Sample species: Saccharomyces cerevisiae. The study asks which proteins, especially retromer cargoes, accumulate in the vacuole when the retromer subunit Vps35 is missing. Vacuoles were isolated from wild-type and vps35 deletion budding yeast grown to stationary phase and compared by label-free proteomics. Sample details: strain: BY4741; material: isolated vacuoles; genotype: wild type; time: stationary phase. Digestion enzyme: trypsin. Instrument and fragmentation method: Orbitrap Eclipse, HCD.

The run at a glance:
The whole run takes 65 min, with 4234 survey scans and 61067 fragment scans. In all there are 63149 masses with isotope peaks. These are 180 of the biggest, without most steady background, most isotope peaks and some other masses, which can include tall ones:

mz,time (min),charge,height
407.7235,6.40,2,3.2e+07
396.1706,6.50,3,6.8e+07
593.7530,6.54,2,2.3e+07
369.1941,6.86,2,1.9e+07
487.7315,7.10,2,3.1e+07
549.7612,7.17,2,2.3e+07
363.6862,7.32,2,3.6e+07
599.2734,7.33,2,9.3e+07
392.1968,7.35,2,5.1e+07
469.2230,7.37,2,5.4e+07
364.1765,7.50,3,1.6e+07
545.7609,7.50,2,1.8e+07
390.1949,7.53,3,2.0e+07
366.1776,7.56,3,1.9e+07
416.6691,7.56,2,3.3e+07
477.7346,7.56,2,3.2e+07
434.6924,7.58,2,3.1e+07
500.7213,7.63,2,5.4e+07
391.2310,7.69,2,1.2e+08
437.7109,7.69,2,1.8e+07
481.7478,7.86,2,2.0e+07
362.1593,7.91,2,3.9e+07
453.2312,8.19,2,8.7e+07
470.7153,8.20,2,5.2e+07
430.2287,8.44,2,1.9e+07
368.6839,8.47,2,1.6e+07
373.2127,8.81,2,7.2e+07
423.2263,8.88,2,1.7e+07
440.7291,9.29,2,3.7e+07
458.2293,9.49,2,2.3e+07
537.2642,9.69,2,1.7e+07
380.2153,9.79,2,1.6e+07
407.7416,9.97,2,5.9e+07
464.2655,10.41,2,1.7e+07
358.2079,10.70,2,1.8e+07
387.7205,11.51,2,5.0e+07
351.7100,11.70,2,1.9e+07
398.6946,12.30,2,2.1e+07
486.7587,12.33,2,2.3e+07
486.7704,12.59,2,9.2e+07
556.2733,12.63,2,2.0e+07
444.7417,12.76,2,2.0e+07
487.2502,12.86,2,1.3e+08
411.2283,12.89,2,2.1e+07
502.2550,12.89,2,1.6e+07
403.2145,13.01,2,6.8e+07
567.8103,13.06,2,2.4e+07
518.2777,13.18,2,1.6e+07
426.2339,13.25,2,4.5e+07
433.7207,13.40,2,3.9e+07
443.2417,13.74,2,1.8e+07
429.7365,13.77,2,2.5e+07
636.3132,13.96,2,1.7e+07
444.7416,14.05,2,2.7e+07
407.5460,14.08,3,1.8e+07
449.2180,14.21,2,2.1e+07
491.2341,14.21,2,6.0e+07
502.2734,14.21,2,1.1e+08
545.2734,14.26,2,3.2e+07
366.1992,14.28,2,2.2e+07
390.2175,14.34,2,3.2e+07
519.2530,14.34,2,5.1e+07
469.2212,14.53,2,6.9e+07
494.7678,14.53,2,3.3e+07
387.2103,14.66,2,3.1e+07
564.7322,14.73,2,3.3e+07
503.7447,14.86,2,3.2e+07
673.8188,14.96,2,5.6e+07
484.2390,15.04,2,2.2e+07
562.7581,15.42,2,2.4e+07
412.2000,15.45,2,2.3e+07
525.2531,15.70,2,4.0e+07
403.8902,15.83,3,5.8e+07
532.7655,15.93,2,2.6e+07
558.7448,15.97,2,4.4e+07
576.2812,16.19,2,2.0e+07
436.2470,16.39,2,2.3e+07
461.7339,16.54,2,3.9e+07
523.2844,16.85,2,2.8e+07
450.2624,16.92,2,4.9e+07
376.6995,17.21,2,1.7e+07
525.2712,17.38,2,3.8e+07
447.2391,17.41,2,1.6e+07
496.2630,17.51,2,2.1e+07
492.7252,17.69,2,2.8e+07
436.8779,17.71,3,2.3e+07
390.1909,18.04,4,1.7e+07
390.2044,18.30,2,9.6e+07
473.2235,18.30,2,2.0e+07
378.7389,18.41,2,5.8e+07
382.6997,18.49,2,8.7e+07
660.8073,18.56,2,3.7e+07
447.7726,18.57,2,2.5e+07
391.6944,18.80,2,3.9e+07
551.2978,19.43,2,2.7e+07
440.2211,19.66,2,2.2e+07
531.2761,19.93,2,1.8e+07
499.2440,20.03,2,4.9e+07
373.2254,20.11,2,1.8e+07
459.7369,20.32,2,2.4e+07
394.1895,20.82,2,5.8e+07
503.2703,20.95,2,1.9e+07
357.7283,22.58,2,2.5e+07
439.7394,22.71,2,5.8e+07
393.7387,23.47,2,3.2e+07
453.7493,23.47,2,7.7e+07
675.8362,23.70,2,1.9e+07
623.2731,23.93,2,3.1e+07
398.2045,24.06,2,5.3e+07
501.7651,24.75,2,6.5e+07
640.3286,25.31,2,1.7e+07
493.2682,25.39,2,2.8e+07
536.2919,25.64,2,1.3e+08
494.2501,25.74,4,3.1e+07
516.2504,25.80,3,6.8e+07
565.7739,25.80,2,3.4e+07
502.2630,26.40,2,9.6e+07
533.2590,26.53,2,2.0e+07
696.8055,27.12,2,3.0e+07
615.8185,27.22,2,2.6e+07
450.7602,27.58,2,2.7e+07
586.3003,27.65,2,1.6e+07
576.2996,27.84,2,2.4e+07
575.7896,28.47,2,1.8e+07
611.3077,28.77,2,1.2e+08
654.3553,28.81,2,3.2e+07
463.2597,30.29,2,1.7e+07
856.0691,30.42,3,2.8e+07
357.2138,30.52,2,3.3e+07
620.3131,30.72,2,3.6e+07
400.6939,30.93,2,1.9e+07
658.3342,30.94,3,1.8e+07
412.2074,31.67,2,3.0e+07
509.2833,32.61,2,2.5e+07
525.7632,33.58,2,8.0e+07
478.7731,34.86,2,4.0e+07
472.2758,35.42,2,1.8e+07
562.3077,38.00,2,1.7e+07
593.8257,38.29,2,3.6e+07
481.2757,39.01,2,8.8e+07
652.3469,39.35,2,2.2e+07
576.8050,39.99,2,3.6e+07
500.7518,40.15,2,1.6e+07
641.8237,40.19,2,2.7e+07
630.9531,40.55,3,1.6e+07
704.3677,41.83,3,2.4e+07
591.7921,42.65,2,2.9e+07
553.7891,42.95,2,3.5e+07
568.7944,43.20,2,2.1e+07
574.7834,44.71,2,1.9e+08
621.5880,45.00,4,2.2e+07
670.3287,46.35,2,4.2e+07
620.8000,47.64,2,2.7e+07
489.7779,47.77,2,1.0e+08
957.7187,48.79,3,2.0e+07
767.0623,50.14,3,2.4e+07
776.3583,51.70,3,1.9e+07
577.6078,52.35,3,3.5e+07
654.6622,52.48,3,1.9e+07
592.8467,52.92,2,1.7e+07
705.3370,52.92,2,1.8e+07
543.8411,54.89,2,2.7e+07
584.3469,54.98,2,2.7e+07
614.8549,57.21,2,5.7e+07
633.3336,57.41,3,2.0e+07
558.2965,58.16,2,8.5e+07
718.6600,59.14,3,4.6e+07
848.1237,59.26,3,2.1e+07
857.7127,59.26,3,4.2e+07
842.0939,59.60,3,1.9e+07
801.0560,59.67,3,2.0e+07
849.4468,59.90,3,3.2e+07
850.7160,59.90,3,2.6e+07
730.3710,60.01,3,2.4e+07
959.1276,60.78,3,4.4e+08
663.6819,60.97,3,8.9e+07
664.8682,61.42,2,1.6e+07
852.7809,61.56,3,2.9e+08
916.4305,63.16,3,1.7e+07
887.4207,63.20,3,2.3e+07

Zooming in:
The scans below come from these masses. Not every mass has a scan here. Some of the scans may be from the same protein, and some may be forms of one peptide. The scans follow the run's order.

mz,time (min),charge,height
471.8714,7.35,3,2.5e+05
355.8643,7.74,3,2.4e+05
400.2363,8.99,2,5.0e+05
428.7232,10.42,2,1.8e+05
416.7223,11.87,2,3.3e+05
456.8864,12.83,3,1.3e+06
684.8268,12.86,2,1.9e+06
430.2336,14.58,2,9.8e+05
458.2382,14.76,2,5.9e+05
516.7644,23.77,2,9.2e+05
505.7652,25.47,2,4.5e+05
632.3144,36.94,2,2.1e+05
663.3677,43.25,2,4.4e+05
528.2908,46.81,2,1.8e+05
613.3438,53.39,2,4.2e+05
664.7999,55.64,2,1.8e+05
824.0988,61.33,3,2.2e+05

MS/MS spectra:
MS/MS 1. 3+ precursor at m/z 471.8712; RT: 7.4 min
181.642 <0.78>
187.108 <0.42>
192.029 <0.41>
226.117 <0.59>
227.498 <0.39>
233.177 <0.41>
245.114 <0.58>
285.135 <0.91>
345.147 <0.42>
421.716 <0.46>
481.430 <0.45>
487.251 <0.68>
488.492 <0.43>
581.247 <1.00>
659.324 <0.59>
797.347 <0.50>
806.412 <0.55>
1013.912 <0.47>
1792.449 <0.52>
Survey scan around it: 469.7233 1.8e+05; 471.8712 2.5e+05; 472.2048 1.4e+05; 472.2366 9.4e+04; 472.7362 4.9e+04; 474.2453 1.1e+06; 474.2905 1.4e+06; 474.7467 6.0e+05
Interpreted peaks: no assignments
Assignment: unassigned

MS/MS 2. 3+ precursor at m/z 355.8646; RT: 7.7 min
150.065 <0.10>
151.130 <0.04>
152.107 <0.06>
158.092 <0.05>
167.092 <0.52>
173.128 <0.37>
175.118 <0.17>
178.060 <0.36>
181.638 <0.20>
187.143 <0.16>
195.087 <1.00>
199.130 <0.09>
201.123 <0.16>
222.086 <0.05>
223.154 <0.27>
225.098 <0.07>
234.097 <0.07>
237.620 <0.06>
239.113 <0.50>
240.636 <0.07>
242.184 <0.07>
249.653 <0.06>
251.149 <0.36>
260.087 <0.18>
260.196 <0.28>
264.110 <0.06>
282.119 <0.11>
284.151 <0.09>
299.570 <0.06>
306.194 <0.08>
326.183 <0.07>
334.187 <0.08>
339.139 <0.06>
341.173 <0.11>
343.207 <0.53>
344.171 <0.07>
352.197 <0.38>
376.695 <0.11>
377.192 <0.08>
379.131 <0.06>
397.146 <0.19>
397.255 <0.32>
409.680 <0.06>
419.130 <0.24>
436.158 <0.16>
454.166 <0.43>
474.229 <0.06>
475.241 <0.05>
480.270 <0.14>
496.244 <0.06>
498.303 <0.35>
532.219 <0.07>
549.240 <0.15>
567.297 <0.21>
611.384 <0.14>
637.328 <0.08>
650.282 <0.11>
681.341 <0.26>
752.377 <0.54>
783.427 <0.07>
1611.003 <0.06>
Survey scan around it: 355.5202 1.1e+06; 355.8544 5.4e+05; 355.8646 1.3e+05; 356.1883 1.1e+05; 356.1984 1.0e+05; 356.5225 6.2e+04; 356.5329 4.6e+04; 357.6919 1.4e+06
Interpreted peaks:
y1+ +R	175.118
y3+ +PA	343.207
y4+ +H	480.270
y4++	240.636
y5+ +S	567.297
y5++	284.151
y6+ +N	681.341
y6++	341.173
y7+ +A	752.377
y7++	376.695
y1-NH3+	158.092
y3-NH3+	326.183
a2+	187.143
int(NSH)	339.139
Assignment: LTVANSHPAR
Probability: 0.99

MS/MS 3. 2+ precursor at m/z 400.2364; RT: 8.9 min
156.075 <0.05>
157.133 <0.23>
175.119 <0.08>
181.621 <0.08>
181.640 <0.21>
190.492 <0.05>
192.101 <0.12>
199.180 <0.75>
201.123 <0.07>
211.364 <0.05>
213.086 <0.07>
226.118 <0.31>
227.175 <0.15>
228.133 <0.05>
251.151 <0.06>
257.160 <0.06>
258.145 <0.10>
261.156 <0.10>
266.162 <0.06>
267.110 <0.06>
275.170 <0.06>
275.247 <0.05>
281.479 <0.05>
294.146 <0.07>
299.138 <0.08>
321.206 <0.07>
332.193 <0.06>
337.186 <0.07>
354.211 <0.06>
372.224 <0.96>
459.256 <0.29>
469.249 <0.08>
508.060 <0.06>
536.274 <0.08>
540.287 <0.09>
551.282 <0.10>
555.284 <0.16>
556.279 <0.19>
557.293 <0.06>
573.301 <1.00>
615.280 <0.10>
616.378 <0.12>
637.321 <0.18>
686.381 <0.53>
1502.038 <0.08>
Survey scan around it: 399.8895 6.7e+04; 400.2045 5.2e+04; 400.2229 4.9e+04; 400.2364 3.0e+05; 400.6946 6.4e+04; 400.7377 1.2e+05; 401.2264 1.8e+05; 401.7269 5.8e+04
Interpreted peaks:
y2+ +QK	275.170
y3+ +P	372.224
y4+ +S	459.256
y5+ +N	573.301
y6+ +L	686.381
b2+ +LL	227.175
y2-H2O+	257.160
y2-NH3+	258.145
y3-H2O+	354.211
y5-H2O+	555.284
a2+	199.180
int(PQ)	226.118
int(LN)	228.133
Assignment: LLNSPQK
Probability: 0.99

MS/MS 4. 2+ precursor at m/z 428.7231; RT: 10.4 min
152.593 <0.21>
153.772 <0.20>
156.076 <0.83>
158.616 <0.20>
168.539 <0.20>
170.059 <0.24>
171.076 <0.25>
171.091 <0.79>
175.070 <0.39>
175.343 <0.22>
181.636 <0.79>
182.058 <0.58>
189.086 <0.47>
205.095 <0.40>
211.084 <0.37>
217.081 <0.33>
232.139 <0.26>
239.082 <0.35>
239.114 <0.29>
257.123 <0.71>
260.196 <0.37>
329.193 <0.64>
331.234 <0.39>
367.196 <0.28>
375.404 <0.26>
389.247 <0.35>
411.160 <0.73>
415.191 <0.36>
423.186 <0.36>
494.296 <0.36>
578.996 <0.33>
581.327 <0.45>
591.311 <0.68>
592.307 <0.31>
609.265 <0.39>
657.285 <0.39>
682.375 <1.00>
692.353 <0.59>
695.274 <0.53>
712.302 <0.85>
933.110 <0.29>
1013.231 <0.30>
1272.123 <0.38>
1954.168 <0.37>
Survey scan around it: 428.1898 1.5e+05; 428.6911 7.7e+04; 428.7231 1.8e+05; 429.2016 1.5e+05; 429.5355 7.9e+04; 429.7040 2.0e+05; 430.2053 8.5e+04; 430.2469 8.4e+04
Interpreted peaks:
y2+ +IK	260.196
y3+ +A	331.234
y4+ +Y	494.296
y5+ +S	581.327
y6+ +T	682.375
b2+ +SS	175.070
Assignment: SSTSYAIK
Probability: 0.99

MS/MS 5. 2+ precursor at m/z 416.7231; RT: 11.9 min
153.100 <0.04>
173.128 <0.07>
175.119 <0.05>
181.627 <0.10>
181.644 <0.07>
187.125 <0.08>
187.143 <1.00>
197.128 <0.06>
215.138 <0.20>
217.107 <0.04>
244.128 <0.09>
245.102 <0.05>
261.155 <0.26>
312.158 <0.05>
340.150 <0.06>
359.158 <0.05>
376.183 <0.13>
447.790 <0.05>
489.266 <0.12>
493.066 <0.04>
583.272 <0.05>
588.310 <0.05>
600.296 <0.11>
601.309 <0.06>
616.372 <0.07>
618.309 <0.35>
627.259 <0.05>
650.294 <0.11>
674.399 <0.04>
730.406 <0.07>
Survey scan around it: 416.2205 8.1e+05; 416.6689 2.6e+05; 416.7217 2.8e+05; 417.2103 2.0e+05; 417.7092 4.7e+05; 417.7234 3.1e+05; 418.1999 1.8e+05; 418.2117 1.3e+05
Interpreted peaks:
y2+ +NK	261.155
y3+ +D	376.183
y4+ +I	489.266
y5+ +E	618.309
b2+ +TI	215.138
y2-NH3+	244.128
y3-NH3+	359.158
y5-H2O+	600.296
b2-H2O+	197.128
a2+	187.143
Assignment: TIEIDNK
Probability: 0.95

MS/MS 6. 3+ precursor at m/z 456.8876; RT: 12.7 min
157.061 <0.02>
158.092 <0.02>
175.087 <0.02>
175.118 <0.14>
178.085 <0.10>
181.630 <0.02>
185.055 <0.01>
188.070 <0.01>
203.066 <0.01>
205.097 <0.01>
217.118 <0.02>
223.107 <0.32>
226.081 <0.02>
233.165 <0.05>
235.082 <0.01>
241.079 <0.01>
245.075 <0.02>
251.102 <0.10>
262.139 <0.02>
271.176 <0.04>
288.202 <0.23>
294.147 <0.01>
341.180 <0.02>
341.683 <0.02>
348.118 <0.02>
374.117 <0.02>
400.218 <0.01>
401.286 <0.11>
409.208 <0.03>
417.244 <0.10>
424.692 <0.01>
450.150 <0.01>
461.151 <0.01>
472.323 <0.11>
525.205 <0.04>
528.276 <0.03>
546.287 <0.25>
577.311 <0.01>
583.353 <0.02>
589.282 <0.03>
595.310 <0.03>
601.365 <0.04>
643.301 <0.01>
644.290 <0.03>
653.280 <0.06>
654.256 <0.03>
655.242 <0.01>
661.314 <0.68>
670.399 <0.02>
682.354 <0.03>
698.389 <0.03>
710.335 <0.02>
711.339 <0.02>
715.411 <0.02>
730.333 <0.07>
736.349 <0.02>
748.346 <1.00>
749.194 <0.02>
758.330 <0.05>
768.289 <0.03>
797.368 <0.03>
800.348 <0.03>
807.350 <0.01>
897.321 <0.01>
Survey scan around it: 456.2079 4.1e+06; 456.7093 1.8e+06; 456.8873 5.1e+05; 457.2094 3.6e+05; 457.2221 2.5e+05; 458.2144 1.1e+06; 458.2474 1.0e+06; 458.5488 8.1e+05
Interpreted peaks:
y1+ +R	175.118
y2+ +L	288.202
y3+ +L	401.286
y4+ +A	472.323
y5+ +E	601.365
y6+ +N	715.411
b5+	525.205
b7+ +EN	768.289
y1-NH3+	158.092
y2-NH3+	271.176
y5-H2O+	583.353
b2-NH3+	235.082
Assignment: NHSGEENEALLR
Probability: 0.99

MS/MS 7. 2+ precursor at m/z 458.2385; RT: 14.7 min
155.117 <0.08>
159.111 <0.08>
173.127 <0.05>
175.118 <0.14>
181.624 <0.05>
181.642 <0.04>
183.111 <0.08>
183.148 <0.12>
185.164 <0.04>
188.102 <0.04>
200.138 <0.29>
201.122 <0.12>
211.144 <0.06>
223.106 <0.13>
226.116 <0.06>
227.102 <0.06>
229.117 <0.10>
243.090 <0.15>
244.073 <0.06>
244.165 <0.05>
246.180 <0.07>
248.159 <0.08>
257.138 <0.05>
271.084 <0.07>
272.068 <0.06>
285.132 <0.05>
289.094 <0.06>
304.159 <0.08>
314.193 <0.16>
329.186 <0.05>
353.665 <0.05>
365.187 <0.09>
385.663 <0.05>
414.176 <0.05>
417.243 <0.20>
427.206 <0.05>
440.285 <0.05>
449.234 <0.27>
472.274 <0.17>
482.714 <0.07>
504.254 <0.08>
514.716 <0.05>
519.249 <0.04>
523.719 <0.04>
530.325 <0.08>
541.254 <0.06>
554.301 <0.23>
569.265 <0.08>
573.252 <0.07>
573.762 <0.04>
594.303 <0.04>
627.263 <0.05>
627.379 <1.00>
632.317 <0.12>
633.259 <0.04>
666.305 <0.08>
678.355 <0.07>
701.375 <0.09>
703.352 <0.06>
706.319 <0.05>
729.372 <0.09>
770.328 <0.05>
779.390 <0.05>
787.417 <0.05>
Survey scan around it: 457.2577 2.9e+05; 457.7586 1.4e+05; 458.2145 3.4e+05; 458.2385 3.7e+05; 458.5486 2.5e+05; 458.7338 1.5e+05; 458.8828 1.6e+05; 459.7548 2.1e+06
Interpreted peaks:
y1+ +R	175.118
y2+ +E	304.159
y3+ +I	417.243
y4+ +I	530.325
y5+ +P	627.379
y5++	314.193
y6+ +C[Carbamidomethyl]	787.417
b2+ +QC[Carbamidomethyl]	289.094
b2-H2O+	271.084
b2-NH3+	272.068
b5-H2O+	594.303
parent-H2O++	449.234
Assignment: QC[Carbamidomethyl]PIIER
Probability: 0.99

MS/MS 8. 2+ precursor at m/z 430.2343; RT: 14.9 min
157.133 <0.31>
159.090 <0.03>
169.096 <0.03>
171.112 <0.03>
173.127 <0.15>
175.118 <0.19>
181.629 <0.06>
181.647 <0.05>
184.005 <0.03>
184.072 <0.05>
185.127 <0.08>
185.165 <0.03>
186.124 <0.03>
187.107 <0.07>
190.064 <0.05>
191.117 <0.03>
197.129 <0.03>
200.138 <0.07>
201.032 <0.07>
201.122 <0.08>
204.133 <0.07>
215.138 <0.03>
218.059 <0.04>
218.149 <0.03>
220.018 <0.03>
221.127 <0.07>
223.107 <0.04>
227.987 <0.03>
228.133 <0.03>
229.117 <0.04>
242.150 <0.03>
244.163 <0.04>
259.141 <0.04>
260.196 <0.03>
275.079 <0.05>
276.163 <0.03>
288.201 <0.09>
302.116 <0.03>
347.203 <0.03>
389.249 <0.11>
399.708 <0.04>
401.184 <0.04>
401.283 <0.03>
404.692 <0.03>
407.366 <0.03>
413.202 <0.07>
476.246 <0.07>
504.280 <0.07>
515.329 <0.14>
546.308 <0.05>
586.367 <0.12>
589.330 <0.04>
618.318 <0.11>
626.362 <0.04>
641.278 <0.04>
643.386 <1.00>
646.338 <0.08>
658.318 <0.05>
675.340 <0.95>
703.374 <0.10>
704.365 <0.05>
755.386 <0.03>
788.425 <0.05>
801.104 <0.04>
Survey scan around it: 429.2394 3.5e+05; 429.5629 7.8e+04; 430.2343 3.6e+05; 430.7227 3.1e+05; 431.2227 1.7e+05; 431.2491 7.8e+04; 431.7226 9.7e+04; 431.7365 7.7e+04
Interpreted peaks:
y1+ +R	175.118
y2+ +L	288.201
y3+ +T	389.249
y4+ +D	504.280
y5+ +N	618.318
b2+ +IQ	242.150
Assignment: IQNDTLR
Probability: 0.60

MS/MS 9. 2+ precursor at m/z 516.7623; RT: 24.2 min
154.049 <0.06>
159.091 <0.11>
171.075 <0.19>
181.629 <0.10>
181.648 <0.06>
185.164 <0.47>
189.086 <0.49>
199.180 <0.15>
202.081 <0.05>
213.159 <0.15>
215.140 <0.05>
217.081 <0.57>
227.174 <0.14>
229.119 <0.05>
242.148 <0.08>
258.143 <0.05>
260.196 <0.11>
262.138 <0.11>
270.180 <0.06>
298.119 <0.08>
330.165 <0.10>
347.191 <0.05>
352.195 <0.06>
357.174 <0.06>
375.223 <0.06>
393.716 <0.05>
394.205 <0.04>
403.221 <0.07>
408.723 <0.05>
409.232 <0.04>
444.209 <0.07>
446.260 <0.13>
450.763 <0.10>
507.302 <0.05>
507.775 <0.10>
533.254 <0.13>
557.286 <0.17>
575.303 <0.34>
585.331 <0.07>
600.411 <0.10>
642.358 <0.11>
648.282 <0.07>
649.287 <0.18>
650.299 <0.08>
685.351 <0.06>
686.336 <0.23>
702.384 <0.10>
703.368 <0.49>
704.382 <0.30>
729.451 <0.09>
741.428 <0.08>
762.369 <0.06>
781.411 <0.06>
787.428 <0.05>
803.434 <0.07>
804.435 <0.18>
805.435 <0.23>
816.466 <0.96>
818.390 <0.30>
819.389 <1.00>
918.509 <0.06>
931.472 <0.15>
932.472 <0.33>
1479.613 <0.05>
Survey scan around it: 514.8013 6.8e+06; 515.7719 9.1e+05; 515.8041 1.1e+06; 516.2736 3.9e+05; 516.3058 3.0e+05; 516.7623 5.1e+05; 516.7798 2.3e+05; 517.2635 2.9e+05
Interpreted peaks:
y2+ +DK	262.138
y3+ +L	375.223
y4+ +A	446.260
y5+ +E	575.303
y7++ +LQ	408.723
y8+ +D	931.472
b2+ +TD	217.081
b3+ +L	330.165
y5-H2O+	557.286
y6-H2O+	685.351
y6-NH3+	686.336
a2+	189.086
int(DLQ)	357.174
Assignment: TDLQEALDK
Probability: 0.99

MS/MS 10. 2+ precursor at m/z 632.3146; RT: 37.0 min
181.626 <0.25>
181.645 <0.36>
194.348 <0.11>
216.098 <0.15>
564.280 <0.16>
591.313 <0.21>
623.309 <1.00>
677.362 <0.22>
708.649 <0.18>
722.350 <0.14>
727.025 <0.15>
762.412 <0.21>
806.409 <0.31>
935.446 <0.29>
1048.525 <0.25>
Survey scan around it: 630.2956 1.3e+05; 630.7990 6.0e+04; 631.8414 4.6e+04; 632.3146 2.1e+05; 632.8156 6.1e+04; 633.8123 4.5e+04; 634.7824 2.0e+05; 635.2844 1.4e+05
Interpreted peaks:
y4+	564.280
y5+ +L	677.362
y6+ +E	806.409
y7+ +E	935.446
y8+ +L	1048.525
b2+ +QS	216.098
parent-H2O++	623.309
Assignment: QSLEELM[Oxidation]ELR
Probability: 0.99

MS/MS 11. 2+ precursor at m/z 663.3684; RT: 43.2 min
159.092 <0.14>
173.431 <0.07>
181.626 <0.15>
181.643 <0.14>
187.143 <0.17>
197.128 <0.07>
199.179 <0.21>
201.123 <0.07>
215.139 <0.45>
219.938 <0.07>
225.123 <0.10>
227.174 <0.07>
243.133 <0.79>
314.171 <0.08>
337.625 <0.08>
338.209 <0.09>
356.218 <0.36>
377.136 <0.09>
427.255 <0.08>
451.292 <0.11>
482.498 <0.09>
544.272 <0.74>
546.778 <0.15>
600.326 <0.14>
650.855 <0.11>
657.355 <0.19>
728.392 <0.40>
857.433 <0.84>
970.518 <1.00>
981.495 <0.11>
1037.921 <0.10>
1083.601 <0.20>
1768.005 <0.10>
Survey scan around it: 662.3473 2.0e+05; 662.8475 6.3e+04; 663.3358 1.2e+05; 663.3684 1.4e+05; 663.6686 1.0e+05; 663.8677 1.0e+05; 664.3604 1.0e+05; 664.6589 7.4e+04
Interpreted peaks:
y5+	544.272
y6+ +L	657.355
y7+ +A	728.392
y8+ +E	857.433
y9+ +I	970.518
y10+ +I	1083.601
b2+ +EL	243.133
b3+ +I	356.218
b2-H2O+	225.123
b3-H2O+	338.209
b4-H2O+	451.292
a2+	215.139
int(LI-CO)	199.179
int(LI)	227.174
int(IEA)	314.171
int(IIEA)	427.255
Assignment: ELIIEALPNGEK
Probability: 0.99

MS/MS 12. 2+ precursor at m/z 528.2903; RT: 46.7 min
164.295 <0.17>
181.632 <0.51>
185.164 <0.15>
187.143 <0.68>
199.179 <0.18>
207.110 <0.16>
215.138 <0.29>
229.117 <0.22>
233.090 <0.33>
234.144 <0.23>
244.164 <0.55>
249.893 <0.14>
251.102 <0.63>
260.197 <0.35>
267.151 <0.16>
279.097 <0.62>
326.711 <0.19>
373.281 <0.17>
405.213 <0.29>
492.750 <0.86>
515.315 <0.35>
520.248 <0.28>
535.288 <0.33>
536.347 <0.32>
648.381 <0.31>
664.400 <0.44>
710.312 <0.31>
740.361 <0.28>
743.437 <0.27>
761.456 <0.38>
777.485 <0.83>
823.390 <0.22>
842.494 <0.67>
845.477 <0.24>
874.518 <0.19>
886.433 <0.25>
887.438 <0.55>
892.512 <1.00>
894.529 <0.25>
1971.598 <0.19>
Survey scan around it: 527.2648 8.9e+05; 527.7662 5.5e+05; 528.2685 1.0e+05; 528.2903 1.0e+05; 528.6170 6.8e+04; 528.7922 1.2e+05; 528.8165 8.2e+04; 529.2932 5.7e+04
Interpreted peaks:
y2+ +LK	260.197
y3+ +I	373.281
y4+ +Y	536.347
y5+ +Q	664.400
y6+ +L	777.485
y7+ +D	892.512
b2+ +YD	279.097
a2+	251.102
int(LQY)	405.213
Assignment: YDLQYILK
Probability: 0.99

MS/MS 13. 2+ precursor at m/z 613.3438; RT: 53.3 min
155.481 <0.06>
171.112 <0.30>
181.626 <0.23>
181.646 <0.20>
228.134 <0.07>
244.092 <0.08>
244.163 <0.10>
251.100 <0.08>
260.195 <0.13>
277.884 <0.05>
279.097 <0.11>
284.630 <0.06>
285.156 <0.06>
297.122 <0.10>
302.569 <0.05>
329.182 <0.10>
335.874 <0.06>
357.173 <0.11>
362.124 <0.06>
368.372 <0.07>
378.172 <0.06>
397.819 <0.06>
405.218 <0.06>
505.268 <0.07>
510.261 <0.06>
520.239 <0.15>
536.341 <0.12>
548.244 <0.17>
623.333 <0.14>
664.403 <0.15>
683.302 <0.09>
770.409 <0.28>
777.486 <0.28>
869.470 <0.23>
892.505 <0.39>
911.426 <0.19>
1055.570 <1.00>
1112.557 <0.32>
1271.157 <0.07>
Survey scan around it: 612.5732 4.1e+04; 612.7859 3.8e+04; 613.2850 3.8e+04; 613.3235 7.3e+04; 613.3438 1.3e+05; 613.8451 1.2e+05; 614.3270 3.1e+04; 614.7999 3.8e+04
Against scan 12, the neutral mass is about 170.11 Da heavier. The peaks in common include scan 12's y2+, y4+, y5+, y6+ and y7+.
Interpreted peaks:
y2+ +LK	260.195
y4+ +YI	536.341
y5+ +Q	664.403
y6+ +L	777.486
y7+ +D	892.505
y8+ +Y	1055.570
b2+ +AV	171.112
int(DLQ)	357.173
int(YDLQ)	520.239
Assignment: AVYDLQYILK
Probability: 0.99

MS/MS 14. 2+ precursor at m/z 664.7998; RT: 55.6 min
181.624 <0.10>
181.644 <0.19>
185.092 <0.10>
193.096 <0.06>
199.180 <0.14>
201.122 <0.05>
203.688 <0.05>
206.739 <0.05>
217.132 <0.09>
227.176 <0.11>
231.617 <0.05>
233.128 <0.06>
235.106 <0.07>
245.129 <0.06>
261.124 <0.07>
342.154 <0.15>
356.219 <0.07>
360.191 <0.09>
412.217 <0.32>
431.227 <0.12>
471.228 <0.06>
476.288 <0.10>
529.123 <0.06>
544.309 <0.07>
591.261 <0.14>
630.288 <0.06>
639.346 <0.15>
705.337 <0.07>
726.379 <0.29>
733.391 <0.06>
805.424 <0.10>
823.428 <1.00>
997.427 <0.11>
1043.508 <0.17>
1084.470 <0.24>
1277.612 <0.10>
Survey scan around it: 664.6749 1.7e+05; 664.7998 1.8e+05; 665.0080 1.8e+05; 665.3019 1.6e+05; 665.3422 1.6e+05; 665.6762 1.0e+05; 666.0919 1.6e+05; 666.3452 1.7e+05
Interpreted peaks:
y2+ +HW	342.154
y5+ +LSY	705.337
y7+ +YE	997.427
y8+ +S	1084.470
y9++ +P	591.261
b2+ +FP	245.129
a2+	217.132
Assignment: FPSYELSYHW
Probability: 0.99

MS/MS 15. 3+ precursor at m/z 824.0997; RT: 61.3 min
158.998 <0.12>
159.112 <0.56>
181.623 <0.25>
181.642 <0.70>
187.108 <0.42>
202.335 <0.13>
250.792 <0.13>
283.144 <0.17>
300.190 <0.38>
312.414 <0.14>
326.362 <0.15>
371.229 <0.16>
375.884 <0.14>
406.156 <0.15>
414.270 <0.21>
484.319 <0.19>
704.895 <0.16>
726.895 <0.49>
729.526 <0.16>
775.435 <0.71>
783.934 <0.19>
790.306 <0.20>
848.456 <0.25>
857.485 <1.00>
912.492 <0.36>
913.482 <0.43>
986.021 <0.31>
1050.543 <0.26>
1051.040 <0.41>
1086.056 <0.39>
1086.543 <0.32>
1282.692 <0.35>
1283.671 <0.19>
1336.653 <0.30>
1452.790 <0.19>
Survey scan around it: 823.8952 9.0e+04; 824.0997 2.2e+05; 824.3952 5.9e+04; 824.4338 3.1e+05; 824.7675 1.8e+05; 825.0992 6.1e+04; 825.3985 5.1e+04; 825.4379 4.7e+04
Interpreted peaks:
y3++ +GLK	159.112
y4+ +P	414.270
y7+ +PYT	775.435
y8+ +H	912.492
y11+ +EQI	1282.692
y13+ +GI	1452.790
y13++	726.895
y17++	986.021
y18++ +E	1050.543
y19++ +A	1086.056
b2+ +SV	187.108
b3+ +L	300.190
b4+ +A	371.229
y18++ M+1	1051.040
Assignment: SVLAEFEELGIEQIHPYTPGLK
Probability: 0.90

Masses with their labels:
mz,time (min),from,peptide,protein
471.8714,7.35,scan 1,not assigned,-
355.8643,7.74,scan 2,LTVANSHPAR,VCX1
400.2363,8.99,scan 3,LLNSPQK,MDM20
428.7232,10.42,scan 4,SSTSYAIK,RPS5
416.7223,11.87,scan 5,TIEIDNK,RSR1
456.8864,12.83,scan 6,NHSGEENEALLR,MEH1
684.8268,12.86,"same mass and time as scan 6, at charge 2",NHSGEENEALLR,MEH1
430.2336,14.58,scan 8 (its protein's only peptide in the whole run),IQNDTLR (uncertain),"BMT5, if the peptide is right (rests on one peptide)"
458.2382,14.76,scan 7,QC[Carbamidomethyl]PIIER,RPS5
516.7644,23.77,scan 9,TDLQEALDK,MEH1
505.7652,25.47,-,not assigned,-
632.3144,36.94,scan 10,QSLEELM[Oxidation]ELR,RSR1
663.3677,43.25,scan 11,ELIIEALPNGEK,MDM20
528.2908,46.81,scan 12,YDLQYILK,VCX1
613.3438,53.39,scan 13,AVYDLQYILK,VCX1
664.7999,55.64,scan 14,FPSYELSYHW,MDM20
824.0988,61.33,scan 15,SVLAEFEELGIEQIHPYTPGLK,GSC2

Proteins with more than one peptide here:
- Scans 2, 12 and 13: 3 peptides of Vacuolar calcium ion transporter (VCX1, Q99385). These scans cover residues 8-17 and 27-36 of its 411 residues.
- Scans 3, 11 and 14: 3 peptides of N-terminal acetyltransferase B complex subunit MDM20 (MDM20, Q12387). These scans cover residues 105-114, 242-248 and 625-636 of its 796 residues.
- Scans 4 and 7: 2 peptides of Small ribosomal subunit protein uS7 (RPS5, P26783). These scans cover residues 86-92 and 205-212 of its 225 residues.
- Scans 5 and 10: 2 peptides of Ras-related protein RSR1 (RSR1, P13856). These scans cover residues 43-49 and 88-97 of its 272 residues.
- Scans 6 and 9: 2 peptides of Protein MEH1 (MEH1, Q02205). These scans cover residues 10-21 and 87-95 of its 184 residues.